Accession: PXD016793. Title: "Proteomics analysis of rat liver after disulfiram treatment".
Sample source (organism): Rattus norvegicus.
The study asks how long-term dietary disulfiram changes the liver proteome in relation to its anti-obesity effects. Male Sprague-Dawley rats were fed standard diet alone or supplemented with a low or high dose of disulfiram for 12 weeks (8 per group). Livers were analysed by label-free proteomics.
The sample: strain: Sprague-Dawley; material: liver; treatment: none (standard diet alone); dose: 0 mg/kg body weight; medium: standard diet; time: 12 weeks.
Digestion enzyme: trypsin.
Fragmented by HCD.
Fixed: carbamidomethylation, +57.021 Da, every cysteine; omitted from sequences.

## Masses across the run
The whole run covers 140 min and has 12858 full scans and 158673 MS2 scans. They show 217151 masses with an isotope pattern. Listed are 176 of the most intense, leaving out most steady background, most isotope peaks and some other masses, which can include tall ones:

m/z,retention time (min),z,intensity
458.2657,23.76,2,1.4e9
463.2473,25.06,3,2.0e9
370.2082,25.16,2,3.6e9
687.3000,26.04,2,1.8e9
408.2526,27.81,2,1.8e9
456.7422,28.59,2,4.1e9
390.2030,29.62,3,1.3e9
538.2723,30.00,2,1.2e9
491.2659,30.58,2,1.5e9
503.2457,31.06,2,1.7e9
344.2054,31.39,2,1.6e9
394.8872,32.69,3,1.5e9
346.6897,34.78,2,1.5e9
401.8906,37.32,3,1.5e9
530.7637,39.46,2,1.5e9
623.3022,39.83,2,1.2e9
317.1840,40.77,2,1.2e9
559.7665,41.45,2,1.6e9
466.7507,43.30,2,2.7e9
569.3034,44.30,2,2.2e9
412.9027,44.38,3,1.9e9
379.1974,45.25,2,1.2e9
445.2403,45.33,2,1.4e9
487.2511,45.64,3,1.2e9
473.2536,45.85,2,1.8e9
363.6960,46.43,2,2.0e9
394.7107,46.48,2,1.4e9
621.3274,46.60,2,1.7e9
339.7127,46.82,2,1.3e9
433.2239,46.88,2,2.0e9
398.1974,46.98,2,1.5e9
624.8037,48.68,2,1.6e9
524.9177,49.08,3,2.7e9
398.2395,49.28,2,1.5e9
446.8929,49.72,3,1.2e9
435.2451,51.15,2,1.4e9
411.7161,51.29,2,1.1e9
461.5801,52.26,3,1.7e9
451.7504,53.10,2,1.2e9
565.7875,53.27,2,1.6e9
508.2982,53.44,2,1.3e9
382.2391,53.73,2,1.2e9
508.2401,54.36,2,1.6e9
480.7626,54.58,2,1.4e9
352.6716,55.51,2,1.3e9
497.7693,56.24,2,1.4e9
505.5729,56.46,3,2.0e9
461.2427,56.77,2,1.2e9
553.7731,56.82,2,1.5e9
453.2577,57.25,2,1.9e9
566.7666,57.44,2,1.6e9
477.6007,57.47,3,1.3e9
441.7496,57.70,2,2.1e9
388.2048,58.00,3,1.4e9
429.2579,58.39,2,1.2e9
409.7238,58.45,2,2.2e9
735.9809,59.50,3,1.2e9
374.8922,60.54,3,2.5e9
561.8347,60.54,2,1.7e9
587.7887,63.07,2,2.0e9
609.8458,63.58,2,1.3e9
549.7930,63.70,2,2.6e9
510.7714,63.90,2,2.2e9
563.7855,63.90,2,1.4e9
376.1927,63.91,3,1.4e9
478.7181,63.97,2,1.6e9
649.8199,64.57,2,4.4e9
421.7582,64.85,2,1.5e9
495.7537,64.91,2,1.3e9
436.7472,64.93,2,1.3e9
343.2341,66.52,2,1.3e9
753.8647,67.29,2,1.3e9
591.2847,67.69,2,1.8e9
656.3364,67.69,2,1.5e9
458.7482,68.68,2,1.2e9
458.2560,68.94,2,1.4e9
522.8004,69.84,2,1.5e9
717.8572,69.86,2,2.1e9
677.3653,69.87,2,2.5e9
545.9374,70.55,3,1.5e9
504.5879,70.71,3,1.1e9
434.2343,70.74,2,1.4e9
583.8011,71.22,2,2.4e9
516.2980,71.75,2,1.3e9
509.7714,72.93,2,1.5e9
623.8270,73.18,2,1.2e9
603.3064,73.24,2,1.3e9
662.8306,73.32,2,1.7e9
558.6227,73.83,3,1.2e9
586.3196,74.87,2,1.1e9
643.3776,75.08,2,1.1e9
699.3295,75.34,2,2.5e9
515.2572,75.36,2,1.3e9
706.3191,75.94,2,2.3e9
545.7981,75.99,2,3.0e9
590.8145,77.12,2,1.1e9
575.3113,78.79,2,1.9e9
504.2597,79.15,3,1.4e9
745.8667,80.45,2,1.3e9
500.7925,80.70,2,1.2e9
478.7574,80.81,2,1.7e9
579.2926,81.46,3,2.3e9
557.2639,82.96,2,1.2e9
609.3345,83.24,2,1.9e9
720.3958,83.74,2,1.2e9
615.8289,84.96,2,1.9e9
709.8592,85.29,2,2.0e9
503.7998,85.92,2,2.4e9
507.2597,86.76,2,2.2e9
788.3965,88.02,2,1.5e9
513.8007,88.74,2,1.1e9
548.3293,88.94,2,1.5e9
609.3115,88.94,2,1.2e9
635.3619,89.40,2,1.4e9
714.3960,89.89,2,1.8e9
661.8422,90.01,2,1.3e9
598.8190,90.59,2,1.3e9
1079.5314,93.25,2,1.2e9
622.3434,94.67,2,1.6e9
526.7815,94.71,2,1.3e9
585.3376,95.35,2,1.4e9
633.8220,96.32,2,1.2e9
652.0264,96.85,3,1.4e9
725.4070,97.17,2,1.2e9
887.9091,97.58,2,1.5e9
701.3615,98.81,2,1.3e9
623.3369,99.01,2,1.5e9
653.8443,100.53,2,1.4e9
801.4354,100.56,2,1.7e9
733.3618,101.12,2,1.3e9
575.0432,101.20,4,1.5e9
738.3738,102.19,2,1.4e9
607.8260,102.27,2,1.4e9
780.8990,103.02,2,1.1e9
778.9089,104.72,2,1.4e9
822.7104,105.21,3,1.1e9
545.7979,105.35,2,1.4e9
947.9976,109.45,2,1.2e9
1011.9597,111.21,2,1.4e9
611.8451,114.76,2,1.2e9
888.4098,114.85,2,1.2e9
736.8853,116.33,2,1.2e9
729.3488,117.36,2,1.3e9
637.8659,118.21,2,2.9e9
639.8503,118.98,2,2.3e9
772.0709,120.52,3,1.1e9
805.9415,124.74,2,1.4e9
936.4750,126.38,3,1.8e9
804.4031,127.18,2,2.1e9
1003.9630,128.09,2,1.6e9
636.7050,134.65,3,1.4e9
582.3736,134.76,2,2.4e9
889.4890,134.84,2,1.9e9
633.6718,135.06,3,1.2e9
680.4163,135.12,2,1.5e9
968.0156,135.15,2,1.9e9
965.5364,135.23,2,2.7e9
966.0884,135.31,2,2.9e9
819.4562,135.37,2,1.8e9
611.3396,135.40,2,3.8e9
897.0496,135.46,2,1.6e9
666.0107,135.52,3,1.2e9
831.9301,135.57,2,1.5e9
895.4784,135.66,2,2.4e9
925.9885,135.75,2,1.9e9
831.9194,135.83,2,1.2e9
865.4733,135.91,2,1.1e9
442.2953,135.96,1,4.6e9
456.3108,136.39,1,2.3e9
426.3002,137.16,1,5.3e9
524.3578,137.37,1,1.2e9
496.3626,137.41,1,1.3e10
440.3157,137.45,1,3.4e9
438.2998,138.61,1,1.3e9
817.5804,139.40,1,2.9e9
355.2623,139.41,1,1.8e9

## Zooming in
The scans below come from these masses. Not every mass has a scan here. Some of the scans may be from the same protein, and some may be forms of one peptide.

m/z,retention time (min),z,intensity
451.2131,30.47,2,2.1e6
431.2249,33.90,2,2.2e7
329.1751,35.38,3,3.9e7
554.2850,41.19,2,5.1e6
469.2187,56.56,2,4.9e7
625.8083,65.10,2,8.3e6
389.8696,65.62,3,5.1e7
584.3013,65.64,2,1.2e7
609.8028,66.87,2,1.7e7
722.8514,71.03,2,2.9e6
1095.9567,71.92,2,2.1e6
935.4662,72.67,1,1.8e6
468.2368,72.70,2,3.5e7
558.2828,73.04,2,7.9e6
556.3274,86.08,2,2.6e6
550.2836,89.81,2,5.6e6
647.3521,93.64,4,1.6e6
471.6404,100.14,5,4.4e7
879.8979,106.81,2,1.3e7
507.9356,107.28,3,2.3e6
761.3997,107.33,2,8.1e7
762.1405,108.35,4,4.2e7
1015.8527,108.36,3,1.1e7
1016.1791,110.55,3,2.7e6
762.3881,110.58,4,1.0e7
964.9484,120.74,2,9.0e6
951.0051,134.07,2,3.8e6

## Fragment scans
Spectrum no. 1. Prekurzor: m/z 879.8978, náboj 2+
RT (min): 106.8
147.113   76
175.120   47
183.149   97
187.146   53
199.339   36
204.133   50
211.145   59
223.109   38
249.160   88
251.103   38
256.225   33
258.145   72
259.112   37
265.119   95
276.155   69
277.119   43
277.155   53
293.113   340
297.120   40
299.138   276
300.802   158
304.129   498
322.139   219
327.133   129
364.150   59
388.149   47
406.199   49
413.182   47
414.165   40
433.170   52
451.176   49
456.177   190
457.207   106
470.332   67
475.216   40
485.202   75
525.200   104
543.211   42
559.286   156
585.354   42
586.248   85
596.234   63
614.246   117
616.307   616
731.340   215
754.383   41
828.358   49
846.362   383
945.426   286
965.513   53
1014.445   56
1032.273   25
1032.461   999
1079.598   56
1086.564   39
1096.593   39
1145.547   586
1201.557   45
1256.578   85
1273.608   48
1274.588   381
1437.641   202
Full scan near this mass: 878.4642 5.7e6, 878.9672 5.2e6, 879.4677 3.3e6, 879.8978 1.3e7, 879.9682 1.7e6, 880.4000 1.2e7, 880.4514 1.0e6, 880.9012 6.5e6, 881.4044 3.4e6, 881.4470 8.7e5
Hits:
  ASYYEISVDDGPWEK	99%
Fragment ions:
y1 147.113
internal-SY-CO 223.109
internal-SY 251.103
y2-H2O 258.145
internal-YE-CO 265.119
y2 276.155
internal-YE 293.113
internal-YY-CO 299.138
b3-H2O 304.129
b3 322.139
internal-YY 327.133
internal-YEI 406.199
internal-PWE 413.182
internal-SYY 414.165
internal-YYE 456.177
a4 457.207
b4 485.202
internal-SYYE 543.211
y4 559.286
a5 586.248
b5-H2O 596.234
b5 614.246
y5 616.307
y6 731.340
y7-H2O 828.358
y7 846.362
y8 945.426
y9-H2O 1014.445
y9 1032.461
y10 1145.547
y11-H2O 1256.578
y11 1274.588
y12 1437.641

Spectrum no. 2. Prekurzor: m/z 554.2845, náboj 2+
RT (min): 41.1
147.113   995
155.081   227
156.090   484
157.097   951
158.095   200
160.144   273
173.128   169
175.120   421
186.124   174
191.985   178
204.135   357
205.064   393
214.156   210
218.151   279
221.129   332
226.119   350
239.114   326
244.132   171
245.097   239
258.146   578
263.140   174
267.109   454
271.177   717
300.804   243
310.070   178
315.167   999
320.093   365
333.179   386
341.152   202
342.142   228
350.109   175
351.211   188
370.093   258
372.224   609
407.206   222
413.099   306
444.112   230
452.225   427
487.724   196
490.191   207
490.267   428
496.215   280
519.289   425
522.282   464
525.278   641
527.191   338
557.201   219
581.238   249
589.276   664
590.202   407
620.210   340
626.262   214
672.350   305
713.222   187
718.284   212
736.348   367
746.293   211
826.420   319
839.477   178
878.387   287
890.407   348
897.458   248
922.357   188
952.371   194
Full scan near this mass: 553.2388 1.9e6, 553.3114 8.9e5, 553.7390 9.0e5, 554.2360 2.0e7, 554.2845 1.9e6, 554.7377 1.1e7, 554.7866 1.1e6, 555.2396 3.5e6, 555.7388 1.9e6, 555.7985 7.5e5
Hits:
  RVAM[Oxidation]DFPGAK	90%
Fragment ions:
y1 147.113
y2 218.151
y3-NH3 258.146
y4 372.224
y5 519.289
parent-CH4SO 2+ 522.282
b5-CH4SO 525.278
b5 589.276
b6-CH4SO 672.350
b6 736.348
b8-CH4SO 826.420
b8 890.407
b9-CH4SO 897.458

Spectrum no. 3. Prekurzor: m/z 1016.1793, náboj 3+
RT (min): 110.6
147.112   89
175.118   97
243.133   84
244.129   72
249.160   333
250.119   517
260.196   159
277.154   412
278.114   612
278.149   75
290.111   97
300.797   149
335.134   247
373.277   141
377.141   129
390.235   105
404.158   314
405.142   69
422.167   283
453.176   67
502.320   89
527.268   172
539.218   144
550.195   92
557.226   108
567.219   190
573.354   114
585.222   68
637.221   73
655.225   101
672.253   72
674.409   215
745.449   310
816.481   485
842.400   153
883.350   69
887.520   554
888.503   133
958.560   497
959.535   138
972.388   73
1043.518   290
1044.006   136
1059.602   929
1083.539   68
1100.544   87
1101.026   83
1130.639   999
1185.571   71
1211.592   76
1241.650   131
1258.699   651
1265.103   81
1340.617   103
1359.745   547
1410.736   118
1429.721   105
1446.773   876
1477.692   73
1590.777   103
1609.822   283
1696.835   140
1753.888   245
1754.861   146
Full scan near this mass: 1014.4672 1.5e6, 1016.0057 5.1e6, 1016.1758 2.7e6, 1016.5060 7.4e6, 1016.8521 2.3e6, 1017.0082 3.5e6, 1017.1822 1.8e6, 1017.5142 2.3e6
Hits:
  LYLEGTGINPSPVDLHEQQLSLN[Deamidated]QHSR	85%
  something else	15%
Fragment ions:
y1 175.118
a2 249.160
b2 277.154
b3 390.235
y4 527.268
y7 842.400
y18 2+ 1043.518
y9 1083.539
y19 2+ 1100.544
y21 2+ 1185.571
y10 1211.592
y11 1340.617
y12 1477.692
y13 1590.777

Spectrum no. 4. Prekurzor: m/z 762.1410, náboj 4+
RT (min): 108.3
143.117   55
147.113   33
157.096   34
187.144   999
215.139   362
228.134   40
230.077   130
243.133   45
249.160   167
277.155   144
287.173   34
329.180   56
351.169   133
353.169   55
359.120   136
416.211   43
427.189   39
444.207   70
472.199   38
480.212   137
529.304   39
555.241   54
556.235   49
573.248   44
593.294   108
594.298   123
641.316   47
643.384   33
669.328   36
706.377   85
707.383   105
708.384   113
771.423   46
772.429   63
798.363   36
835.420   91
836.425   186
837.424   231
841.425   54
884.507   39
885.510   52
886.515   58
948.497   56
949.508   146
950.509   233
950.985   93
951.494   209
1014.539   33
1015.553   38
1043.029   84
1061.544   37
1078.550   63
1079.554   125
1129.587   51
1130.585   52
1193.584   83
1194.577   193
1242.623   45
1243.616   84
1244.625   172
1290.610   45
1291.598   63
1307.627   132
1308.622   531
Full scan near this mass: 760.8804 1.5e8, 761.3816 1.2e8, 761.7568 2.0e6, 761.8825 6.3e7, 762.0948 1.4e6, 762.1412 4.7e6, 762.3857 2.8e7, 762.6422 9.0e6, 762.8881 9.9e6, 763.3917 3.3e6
Relative to scan 3, the neutral mass is about 0.98 Da lighter. Shared peaks include scan 3's b2. Shifted by that mass, divided by the ion's charge: scan 3's y7 to 841.425, y18 2+ to 1043.029.
Hits:
  LYLEGTGINPSPVDLHEQQLSLNQHSR	60%
  something else	40%
Fragment ions:
a2 249.160
b2 277.155
y5 641.316
y7 841.425
y16 2+ 950.985
y16 2+ M+1 951.494
y18 2+ 1043.029
b12 1242.623
Likely also present: TLNDELEIIEGM[Oxidation]K, charge 2, m/z 760.88; its peaks: y1 147.113, b2 215.139, b3 329.180, y3 351.169, b4 444.207, y4 480.212, b5 573.248, y5 593.294, y6 706.377, y7 835.420

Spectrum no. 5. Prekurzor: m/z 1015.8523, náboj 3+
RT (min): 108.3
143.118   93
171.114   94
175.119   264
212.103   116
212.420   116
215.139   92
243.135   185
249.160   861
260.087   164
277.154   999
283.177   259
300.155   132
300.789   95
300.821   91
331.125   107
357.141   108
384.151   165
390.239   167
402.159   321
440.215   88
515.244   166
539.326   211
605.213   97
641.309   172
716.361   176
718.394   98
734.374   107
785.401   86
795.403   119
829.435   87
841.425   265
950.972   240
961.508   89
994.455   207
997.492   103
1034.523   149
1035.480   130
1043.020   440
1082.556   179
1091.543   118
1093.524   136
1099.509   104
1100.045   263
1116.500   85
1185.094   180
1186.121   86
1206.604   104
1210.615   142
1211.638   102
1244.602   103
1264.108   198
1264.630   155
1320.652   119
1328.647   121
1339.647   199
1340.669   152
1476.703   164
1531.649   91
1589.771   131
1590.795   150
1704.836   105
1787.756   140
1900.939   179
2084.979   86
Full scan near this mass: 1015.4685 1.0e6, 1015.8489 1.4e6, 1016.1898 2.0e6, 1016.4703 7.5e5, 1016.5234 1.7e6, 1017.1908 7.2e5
Against scan 3, the neutral mass is about 0.98 Da lighter. Shared peaks include that scan's b2, b3 and y1. Moved by the same mass: scan 3's y7 to 841.425, y9 to 1082.556, y10 to 1210.615, y11 to 1339.647, y12 to 1476.703.
Hits:
  LYLEGTGINPSPVDLHEQQLSLNQHSR	99%
Fragment ions:
internal-GI-CO 143.118
internal-GI 171.114
y1 175.119
internal-NP 212.103
internal-LE-CO 215.139
internal-LE 243.135
a2 249.160
b2 277.154
internal-LEG 300.155
b3 390.239
y5 641.309
b7-H2O 716.361
b7 734.374
y13 2+ 795.403
b8-H2O 829.435
y7 841.425
y16 2+ 950.972
b9 961.508
y18-NH3 2+ 1034.523
y18 2+ 1043.020
y9 1082.556
y19-NH3 2+ 1091.543
y19 2+ 1100.045
y21 2+ 1185.094
y10 1210.615
y23 2+ 1264.108
y24 2+ 1328.647
y11 1339.647
y12 1476.703
y14 1704.836
y16 1900.939

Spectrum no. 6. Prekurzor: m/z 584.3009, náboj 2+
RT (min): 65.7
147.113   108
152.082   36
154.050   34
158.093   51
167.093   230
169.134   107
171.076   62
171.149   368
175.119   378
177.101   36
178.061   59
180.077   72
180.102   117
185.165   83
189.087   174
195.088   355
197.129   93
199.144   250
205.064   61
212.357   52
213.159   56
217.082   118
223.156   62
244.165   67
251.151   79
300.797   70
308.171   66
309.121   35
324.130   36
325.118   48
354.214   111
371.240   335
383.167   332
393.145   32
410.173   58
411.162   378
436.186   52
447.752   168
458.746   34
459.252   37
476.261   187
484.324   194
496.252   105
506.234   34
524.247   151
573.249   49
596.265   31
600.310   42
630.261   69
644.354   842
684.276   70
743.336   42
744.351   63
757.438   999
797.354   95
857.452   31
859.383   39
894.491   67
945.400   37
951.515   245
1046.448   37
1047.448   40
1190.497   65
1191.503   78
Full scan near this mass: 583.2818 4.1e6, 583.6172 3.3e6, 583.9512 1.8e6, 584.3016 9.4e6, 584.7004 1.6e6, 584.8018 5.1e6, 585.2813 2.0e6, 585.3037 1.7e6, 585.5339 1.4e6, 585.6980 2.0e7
Hits:
  SEGHLCLPVR	99%
Fragment ions:
y1-NH3 158.093
internal-GH-CO 167.093
internal-PV-CO 169.134
y1 175.119
a2 189.087
internal-GH 195.088
internal-PV 197.129
b2 217.082
internal-HL-CO 223.156
internal-HL 251.151
internal-GHL 308.171
internal-EGH 324.130
y3-NH3 354.214
y3 371.240
a4 383.167
b4 411.162
y7 2+ 447.752
y8 2+ 476.261
y4 484.324
a5 496.252
b5-H2O 506.234
b5 524.247
y5 644.354
b6 684.276
y6 757.438
b7 797.354
y7 894.491
y8 951.515

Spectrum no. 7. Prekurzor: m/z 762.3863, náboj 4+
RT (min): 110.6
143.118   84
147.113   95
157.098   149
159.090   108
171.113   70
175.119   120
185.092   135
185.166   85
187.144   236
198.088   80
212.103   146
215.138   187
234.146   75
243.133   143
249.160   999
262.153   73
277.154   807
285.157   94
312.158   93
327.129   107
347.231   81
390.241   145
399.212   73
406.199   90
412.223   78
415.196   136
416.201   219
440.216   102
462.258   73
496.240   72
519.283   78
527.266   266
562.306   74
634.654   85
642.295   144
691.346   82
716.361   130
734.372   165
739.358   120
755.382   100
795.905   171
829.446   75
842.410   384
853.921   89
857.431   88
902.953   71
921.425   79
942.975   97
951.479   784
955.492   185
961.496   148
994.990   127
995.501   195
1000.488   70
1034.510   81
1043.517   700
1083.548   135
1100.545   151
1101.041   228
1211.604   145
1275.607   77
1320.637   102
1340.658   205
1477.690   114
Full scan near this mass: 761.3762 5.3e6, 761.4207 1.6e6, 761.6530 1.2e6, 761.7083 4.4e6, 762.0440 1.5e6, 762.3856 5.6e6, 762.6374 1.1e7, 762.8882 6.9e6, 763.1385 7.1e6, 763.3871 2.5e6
Same neutral mass as scan 3, in a different charge state and at about the same time. The peaks in common include scan 3's y1, y4, y7, y9, y10, y12, y18 2+ and y19 2+.
Hits:
  LYLEGTGINPSPVDLHEQQLSLN[Deamidated]QHSR	98%
Fragment ions:
internal-GI-CO 143.118
internal-PS-CO 157.098
internal-GI 171.113
y1 175.119
internal-PS 185.092
internal-NP 212.103
internal-LE-CO 215.138
internal-LE 243.133
a2 249.160
y2 262.153
b2 277.154
internal-GIN 285.157
internal-PVD 312.158
b3 390.241
y3 399.212
internal-YLE 406.199
internal-PSPVD 496.240
b4 519.283
y4 527.266
y16 3+ 634.654
y5 642.295
internal-PVDLHE 691.346
b7-H2O 716.361
b7 734.372
y12 2+ 739.358
y6 755.382
y13 2+ 795.905
b8-H2O 829.446
y7 842.410
y15 2+ 902.953
y16-NH3 2+ 942.975
y16 2+ 951.479
y8 955.492
b9 961.496
y17 2+ 994.990
y18-H2O 2+ 1034.510
y18 2+ 1043.517
y9 1083.548
y19 2+ 1100.545
y19 2+ M+1 1101.041
y10 1211.604
y24-NH3 2+ 1320.637
y11 1340.658
y12 1477.690

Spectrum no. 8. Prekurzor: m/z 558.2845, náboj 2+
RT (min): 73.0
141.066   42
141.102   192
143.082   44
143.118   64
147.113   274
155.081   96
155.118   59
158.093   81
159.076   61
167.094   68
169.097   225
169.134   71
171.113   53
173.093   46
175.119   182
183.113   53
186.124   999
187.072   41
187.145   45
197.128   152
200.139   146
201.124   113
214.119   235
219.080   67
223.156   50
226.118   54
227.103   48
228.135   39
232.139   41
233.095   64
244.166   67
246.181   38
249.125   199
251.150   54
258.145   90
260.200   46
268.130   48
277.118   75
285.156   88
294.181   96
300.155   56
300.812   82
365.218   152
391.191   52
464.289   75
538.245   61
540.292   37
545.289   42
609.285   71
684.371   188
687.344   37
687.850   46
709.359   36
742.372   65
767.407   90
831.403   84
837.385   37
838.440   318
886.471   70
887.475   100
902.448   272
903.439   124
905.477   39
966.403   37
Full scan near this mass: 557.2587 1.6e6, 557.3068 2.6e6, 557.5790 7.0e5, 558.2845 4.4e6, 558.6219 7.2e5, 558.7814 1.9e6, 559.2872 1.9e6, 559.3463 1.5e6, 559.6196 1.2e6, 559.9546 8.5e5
Hits:
  NVAM[Oxidation]GYVAFK	90%
Fragment ions:
y1 147.113
a2 186.124
b2 214.119
b3-NH3 268.130
b3 285.156
y2 294.181
y3 365.218
y4 464.289
y6 684.371
b7-CH4SO 687.344
y7-CH4SO 767.407
y7 831.403
y8-CH4SO 838.440
y8 902.448

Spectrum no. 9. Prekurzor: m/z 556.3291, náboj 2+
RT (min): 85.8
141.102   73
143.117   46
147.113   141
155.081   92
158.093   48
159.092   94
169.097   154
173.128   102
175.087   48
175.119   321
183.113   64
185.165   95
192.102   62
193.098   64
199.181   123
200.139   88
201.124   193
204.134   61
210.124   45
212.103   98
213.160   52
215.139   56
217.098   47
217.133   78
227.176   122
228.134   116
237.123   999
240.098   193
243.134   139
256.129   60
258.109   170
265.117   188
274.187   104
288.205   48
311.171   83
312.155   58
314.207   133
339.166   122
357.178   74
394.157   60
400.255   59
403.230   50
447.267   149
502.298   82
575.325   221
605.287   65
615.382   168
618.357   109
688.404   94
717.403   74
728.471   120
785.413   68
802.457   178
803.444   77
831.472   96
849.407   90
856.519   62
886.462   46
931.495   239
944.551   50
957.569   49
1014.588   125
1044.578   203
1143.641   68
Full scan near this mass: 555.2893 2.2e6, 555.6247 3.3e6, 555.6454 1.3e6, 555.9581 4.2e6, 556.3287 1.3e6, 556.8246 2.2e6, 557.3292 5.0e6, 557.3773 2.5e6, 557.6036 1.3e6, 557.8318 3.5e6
Hits:
  PGTQLLVEVR	99%
Fragment ions:
b2 155.081
y1-NH3 158.093
y1 175.119
a3 228.134
b3 256.129
y2 274.187
y3 403.230
y4 502.298
y5 615.382
y6 728.471
y7 856.519
y8 957.569
y9 1014.588

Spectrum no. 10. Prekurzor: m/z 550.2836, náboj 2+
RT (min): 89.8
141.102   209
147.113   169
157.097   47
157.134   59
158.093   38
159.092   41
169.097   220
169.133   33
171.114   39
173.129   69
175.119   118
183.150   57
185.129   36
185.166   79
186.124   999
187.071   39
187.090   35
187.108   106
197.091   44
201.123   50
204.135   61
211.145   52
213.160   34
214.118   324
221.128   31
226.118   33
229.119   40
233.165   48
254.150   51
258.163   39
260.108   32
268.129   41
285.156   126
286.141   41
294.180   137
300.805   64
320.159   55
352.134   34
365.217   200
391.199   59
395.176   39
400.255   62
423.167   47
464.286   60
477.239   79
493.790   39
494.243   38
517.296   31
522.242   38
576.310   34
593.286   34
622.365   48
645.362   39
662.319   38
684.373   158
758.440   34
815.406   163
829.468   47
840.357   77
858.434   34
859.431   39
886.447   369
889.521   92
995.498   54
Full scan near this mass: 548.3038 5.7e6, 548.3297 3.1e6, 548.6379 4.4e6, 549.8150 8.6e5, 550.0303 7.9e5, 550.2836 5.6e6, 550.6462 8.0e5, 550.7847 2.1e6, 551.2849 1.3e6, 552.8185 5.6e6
Against scan 8, this peptide measures about 16.00 Da lighter. The peaks in common include that scan's b2, b3, y1, y2, y3, y4 and y6. Shifted by that mass: that scan's y7 to 815.406, y8 to 886.447.
Hits:
  NVAMGYVAFK	99%
Fragment ions:
y1 147.113
internal-VA 171.114
a2 186.124
b2-NH3 197.091
b2 214.118
internal-AMG 260.108
b3-NH3 268.129
b3 285.156
y2 294.180
internal-GYV 320.159
internal-MGY 352.134
y3 365.217
internal-GYVA 391.199
internal-AMGY 423.167
y4 464.286
y6 684.373
y7 815.406
y8 886.447

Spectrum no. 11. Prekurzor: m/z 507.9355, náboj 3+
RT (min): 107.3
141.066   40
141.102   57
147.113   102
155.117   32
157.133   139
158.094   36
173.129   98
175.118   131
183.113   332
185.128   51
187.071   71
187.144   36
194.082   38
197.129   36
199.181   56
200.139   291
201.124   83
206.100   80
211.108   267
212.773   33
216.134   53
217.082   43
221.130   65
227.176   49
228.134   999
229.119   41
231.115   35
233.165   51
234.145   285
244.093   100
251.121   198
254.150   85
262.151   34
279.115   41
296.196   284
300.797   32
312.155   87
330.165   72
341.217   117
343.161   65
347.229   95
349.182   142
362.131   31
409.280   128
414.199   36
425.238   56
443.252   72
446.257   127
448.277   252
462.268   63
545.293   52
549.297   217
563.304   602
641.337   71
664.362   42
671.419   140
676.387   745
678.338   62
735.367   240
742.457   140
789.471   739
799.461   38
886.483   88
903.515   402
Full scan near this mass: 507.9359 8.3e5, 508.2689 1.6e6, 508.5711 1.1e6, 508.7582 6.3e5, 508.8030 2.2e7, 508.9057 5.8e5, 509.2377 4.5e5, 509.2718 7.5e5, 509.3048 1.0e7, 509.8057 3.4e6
Hits:
  ALNEVFIGESLSSR	90%
Fragment ions:
a2 157.133
y1-NH3 158.094
y1 175.118
b2 185.128
y2 262.151
y3 349.182
y4 462.268
y5 549.297
y6 678.338
y7 735.367
Likely also present: LNILDTLSK, charge 2, m/z 508.80; its peaks: y1 147.113, b2 228.134, y2 234.145, b3 341.217, y3 347.229, y4 448.277, y5 563.304, y6 676.387, y7 789.471, y8 903.515

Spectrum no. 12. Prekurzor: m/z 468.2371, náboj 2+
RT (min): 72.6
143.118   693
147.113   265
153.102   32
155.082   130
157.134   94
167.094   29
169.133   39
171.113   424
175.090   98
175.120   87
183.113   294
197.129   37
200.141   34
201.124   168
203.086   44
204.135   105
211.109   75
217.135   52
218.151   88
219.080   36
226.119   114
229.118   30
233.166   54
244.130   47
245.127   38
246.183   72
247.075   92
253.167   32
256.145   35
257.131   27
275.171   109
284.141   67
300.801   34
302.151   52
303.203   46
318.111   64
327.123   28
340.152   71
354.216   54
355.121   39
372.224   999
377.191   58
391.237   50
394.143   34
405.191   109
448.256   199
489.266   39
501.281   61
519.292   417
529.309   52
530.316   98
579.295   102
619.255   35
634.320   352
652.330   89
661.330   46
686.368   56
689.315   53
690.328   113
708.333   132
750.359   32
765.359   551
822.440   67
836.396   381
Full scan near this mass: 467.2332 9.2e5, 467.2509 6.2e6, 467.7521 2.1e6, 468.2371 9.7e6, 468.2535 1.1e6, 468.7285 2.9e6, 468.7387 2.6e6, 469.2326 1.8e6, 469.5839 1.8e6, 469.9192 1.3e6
Against scan 2, this peptide measures about 172.09 Da lighter. Shared peaks include that scan's y1, y2, y4 and y5.
Hits:
  VAMDFPGAK	99%
Fragment ions:
a2 143.118
y1 147.113
b2-H2O 153.102
internal-PG 155.082
b2 171.113
internal-AM-CO 175.090
y2-H2O 200.141
y2-NH3 201.124
internal-AM 203.086
internal-FP-CO 217.135
y2 218.151
internal-MD-CO 219.080
internal-PGA 226.119
internal-FP 245.127
internal-MD 247.075
y3 275.171
b3-H2O 284.141
b3 302.151
internal-AMD 318.111
y4-H2O 354.216
y4 372.224
internal-MDF 394.143
y5 519.292
y6 634.320
y7 765.359
y8 836.396

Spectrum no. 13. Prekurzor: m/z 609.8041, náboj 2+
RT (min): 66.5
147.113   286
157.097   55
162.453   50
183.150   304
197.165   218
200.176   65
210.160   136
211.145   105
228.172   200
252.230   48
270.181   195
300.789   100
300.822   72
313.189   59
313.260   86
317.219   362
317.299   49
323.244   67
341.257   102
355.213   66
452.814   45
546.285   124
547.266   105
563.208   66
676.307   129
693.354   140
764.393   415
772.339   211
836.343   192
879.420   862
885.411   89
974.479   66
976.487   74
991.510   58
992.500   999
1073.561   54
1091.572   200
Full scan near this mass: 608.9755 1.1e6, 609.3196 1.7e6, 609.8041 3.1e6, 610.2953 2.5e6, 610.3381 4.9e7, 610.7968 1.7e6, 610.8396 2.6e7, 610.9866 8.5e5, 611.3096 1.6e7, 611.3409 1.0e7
Hits:
  VGLICEGAPM[Oxidation]R	85%
  something else	15%
Fragment ions:
b2 157.097
b3 270.181
y5 547.266
y6 676.307
y7-CH4SO 772.339
y7 836.343
Likely also present: KVINAFNDGLK, charge 2, m/z 609.84; its peaks: y1 147.113, b2 228.172, y3 317.219, b3 341.257, y5 546.285, y6 693.354, y7 764.393

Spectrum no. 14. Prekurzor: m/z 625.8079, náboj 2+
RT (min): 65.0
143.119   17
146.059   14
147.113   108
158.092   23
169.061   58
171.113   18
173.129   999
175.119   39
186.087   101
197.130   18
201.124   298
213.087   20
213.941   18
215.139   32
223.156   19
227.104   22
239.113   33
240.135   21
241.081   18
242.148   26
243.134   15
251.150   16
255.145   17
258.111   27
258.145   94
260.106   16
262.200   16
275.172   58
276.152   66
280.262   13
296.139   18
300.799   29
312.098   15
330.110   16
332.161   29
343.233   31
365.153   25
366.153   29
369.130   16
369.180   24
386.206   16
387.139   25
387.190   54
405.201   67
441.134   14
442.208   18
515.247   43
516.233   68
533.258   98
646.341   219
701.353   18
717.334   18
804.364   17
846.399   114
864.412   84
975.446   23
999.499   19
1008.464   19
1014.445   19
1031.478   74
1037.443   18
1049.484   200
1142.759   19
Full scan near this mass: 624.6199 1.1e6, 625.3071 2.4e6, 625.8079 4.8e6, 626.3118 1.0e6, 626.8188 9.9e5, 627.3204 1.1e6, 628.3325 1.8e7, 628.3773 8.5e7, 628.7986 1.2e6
Hits:
  EKEIQW[Dioxidation]ETR	40%
  something else	60%
Fragment ions:
y1-NH3 158.092
y1 175.119
b2-H2O 240.135
b2 258.145
b3-H2O 369.180
b3 387.190
b6 846.399
y6 864.412
b7 975.446

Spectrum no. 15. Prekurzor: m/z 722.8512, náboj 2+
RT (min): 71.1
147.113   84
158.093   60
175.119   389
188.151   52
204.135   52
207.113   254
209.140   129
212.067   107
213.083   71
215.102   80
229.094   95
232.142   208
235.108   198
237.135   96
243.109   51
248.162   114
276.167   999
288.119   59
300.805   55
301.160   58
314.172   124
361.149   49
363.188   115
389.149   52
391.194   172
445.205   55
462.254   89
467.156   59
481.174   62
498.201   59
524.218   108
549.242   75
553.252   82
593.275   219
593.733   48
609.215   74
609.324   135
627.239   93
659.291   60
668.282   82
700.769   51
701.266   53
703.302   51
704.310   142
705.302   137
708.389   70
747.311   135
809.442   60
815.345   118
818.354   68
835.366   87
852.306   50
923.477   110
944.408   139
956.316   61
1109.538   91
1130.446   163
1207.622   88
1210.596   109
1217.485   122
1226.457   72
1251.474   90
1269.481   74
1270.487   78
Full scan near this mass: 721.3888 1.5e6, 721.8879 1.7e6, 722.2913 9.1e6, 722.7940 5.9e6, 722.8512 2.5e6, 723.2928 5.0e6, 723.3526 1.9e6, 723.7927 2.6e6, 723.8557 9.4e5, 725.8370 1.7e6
Hits:
  YATGENTVFVDTK	99%
Fragment ions:
y1 147.113
a2 207.113
b2 235.108
y2 248.162
internal-TGE 288.119
y3 363.188
y4 462.254
y5 609.324
y6 708.389
y7 809.442
y8 923.477
y10 1109.538
y11 1210.596

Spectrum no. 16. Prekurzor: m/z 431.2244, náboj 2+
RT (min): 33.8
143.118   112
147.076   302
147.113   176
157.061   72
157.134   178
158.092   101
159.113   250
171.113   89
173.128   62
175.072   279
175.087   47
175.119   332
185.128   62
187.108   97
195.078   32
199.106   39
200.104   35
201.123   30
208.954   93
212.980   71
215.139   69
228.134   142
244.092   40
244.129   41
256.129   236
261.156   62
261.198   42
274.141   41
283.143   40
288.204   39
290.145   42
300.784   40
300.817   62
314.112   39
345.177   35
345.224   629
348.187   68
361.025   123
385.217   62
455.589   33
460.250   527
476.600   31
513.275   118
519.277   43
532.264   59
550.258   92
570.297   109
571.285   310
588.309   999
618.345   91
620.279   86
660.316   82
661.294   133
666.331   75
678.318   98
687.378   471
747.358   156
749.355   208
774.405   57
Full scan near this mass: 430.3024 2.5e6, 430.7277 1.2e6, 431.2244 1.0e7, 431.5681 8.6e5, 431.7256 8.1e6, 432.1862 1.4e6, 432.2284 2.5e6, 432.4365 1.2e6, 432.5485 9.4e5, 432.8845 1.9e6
Hits:
  SSVQDGLR	99%
Fragment ions:
internal-GL-CO 143.118
a2 147.076
b2-H2O 157.061
y1-NH3 158.092
internal-SV-CO 159.113
internal-GL 171.113
b2 175.072
y1 175.119
internal-SV 187.108
internal-VQ 228.134
internal-QD 244.092
b3-H2O 256.129
b3 274.141
y2 288.204
y3 345.224
y4 460.250
y5-H2O 570.297
y5-NH3 571.285
y5 588.309
y6 687.378
y7 774.405

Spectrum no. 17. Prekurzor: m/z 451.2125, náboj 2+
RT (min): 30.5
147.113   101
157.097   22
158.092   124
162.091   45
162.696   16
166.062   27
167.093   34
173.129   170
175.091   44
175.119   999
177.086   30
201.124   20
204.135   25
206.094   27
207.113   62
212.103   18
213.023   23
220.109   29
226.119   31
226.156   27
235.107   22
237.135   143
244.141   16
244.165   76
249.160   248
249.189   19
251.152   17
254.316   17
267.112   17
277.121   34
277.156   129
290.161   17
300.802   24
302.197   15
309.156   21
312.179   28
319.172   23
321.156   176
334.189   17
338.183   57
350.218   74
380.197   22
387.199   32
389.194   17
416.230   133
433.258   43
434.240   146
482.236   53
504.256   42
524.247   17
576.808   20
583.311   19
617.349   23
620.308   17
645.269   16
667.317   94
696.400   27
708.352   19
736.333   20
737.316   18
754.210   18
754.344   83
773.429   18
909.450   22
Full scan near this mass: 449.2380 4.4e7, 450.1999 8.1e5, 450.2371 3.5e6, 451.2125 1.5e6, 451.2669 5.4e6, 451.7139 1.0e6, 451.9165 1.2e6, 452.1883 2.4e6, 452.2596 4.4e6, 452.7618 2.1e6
Hits:
  FSGQYSGR	95%
Fragment ions:
y1-NH3 158.092
y1 175.119
a2 207.113
b2 235.107
y3 319.172
y4 482.236
y6 667.317
y7-H2O 736.333
y7-NH3 737.316
y7 754.344

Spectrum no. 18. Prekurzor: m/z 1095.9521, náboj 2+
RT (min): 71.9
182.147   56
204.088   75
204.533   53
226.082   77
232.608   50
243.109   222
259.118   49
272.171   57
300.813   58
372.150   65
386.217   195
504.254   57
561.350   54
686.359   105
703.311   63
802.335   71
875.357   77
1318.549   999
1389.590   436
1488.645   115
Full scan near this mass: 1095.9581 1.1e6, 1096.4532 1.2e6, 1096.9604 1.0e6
Hits:
  NQEDSEVAPSCVGDMADNPR	90%
Fragment ions:
b2-NH3 226.082
b2 243.109
y2 272.171
b3 372.150
y3 386.217
y6 703.311
b7 802.335
y8 875.357
y12 1318.549
y13 1389.590
y14 1488.645

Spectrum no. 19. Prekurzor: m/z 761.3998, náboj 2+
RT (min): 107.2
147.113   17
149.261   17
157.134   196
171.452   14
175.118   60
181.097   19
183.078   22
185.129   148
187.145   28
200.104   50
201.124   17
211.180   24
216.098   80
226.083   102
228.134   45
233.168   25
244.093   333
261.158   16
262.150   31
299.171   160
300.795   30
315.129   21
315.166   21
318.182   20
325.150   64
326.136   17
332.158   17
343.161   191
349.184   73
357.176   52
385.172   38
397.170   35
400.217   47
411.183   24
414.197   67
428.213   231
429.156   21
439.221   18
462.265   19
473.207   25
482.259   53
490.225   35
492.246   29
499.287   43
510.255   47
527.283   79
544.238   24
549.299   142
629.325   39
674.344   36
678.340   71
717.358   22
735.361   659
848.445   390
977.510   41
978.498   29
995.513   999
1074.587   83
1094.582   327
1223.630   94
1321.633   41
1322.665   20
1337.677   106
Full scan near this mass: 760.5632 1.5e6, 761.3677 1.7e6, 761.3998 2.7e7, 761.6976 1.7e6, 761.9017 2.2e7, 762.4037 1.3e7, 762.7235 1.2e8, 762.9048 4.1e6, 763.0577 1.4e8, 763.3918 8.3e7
The same neutral mass as scan 11, at another charge and at about the same time. Shared peaks include that scan's b2, y1, y2, y3, y4, y5, y6 and y7.
Hits:
  ALNEVFIGESLSSR	99%
Fragment ions:
a2 157.134
y1 175.118
b2 185.129
internal-SL 201.124
internal-NE-CO 216.098
internal-NE-H2O 226.083
internal-LN 228.134
internal-NE 244.093
internal-FI 261.158
y2 262.150
b3 299.171
internal-FIG 318.182
internal-NEV-H2O 325.150
y3-NH3 332.158
internal-NEV 343.161
y3 349.184
internal-LNE 357.176
a4 400.217
b4-NH3 411.183
b4 428.213
y4 462.265
internal-NEVF 490.225
a5 499.287
b5-NH3 510.255
b5 527.283
y5 549.299
b6 674.344
y6 678.340
y7-H2O 717.358
y7 735.361
y8 848.445
y9-H2O 977.510
y9 995.513
y10 1094.582
y11 1223.630
y12 1337.677

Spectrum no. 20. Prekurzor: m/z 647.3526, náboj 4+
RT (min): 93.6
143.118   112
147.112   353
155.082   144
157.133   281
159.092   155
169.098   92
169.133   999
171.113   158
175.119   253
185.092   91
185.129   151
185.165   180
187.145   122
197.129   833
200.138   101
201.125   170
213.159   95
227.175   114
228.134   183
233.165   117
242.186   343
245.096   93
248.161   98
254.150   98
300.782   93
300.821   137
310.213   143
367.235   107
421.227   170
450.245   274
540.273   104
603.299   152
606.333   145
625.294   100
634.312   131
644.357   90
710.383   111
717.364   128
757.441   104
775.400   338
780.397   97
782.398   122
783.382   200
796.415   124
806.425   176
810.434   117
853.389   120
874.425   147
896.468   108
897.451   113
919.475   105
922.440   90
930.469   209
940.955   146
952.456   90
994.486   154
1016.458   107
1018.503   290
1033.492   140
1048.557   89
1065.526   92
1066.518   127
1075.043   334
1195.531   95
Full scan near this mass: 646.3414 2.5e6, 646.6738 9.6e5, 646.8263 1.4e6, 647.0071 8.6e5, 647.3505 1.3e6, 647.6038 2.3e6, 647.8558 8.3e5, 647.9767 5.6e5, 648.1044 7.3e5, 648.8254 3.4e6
Against scan 6, this peptide measures about 1418.79 Da heavier. Recurring here: scan 6's y1, y5 and y6.
Hits:
  LKPVIGVNTDPERSEGHLCLPVR	90%
Fragment ions:
y1 175.119
b2 242.186
y5 644.357
y6 757.441
y13 2+ 775.400
y21 3+ 782.398
y15-H2O 2+ 874.425
y18 2+ 1018.503
y19 2+ 1075.043

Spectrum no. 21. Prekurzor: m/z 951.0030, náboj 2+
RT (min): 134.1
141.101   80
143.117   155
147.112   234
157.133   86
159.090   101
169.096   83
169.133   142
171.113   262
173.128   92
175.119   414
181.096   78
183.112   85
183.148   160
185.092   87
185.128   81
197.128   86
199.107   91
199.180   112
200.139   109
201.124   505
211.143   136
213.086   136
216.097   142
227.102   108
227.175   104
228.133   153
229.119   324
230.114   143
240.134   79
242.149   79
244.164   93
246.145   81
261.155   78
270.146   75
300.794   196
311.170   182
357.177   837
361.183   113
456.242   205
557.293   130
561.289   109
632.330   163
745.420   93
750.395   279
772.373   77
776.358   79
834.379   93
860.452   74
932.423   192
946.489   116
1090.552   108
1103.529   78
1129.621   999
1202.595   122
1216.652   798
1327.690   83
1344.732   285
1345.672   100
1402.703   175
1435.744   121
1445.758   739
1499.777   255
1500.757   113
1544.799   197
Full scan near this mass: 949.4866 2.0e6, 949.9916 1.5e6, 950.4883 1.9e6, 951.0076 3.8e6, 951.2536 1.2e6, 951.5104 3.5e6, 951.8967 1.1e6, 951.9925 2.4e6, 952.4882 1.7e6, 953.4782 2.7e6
Hits:
  DIQVTQSPSSLLASLGER	99%
Fragment ions:
internal-LG-CO 143.117
internal-LA-CO 157.133
internal-LG 171.113
y1 175.119
internal-SP 185.092
internal-LA 185.128
internal-LL-CO 199.180
internal-QV-CO 200.139
a2 201.124
internal-QS 216.097
internal-LL 227.175
internal-QV 228.133
b2 229.119
internal-TQ 230.114
internal-IQ 242.149
b3 357.177
y3 361.183
b4 456.242
b5 557.293
y6 632.330
y7 745.420
y11 1129.621
y12 1216.652
y13-NH3 1327.690
y14 1445.758

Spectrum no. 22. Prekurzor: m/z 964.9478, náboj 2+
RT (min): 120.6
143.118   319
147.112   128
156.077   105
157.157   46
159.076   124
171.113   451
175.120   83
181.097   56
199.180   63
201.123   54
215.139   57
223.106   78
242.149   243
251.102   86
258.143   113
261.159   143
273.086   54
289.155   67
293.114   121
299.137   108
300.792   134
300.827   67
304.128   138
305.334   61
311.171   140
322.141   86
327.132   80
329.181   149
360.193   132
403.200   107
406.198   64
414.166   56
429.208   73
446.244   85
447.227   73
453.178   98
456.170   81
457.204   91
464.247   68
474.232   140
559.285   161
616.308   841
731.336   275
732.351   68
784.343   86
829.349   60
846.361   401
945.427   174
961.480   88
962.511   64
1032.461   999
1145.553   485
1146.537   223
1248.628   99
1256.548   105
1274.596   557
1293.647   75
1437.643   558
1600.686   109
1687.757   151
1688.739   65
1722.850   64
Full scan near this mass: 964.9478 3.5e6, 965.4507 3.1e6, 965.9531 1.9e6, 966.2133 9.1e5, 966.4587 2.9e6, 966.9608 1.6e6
Against scan 1, the neutral mass is about 170.10 Da heavier. The peaks in common include scan 1's y5, y6, y7, y8, y9, y10, y11 and y12. Moved by the same mass: that scan's b5 to 784.343 (b7 here).
Hits:
  GLASYYEISVDDGPWEK	99%
Fragment ions:
a2 143.118
y1 147.112
internal-AS 159.076
b2 171.113
internal-IS 201.123
internal-SY-CO 223.106
b3 242.149
internal-SY 251.102
y2-H2O 258.143
internal-YE 293.114
internal-YY-CO 299.137
internal-ASY-H2O 304.128
b4-H2O 311.171
internal-ASY 322.141
internal-YY 327.132
b4 329.181
internal-YEI 406.198
internal-SYY 414.166
b5-H2O 474.232
y4 559.285
y5 616.308
y6 731.336
b7 784.343
y7 846.361
y8 945.427
y9 1032.461
y10 1145.553
y11 1274.596
y12 1437.643
y14 1687.757

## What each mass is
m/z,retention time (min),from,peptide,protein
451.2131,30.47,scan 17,FSGQYSGR,RCG47026 (A6KUH2)
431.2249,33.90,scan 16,SSVQDGLR,Amt
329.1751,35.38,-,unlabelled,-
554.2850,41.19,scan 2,RVAM[Oxidation]DFPGAK,Amt
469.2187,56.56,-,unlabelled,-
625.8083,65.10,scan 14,EKEIQW[Dioxidation]ETR (only a guess),"Osbpl9, if the peptide is right"
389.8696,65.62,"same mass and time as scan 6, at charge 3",SEGHLCLPVR,Nadk2
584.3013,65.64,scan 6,SEGHLCLPVR,Nadk2
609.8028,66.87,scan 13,VGLICEGAPM[Oxidation]R,Amt
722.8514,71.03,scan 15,YATGENTVFVDTK,Osbpl9
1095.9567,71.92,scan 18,NQEDSEVAPSCVGDMADNPR,a variant or close relative of Septin9
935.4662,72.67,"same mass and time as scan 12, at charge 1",VAMDFPGAK,Amt
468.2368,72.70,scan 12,VAMDFPGAK,Amt
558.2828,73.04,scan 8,NVAM[Oxidation]GYVAFK,Amt
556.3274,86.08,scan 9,PGTQLLVEVR,Amt
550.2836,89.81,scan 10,NVAMGYVAFK,Amt
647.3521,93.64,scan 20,LKPVIGVNTDPERSEGHLCLPVR,Nadk2
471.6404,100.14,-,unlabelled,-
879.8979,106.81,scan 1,ASYYEISVDDGPWEK,Nadk2
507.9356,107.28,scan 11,ALNEVFIGESLSSR,Nadk2
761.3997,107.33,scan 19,ALNEVFIGESLSSR,Nadk2
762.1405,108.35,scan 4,LYLEGTGINPSPVDLHEQQLSLNQHSR (uncertain),"Nadk2, if the peptide is right"
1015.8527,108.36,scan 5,LYLEGTGINPSPVDLHEQQLSLNQHSR,Nadk2
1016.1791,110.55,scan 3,LYLEGTGINPSPVDLHEQQLSLN[Deamidated]QHSR,Nadk2
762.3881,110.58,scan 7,LYLEGTGINPSPVDLHEQQLSLN[Deamidated]QHSR,Nadk2
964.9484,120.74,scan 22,GLASYYEISVDDGPWEK,a variant or close relative of Nadk2
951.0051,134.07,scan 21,DIQVTQSPSSLLASLGER,RCG47026 (A6KUH2)

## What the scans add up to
- Scans 1, 3, 5, 6, 7, 11, 19, 20 and 22: 6 peptides of NAD kinase 2, mitochondrial (Nadk2, Q1HCL7) or of its close relatives. Scan 4 may belong here too.
- Scans 2, 8, 9, 10, 12, 13 and 16: 6 peptides of Aminomethyltransferase (Amt, Q5XI85). These scans cover residues 27-34, 297-306, 321-331, 359-368 and 372-381 of its 403 residues.
- Scans 17 and 21: 2 peptides of RCG47026 (rCG_47026, A6KUH2). These scans cover residues 23-40 and 84-91 of its 118 residues.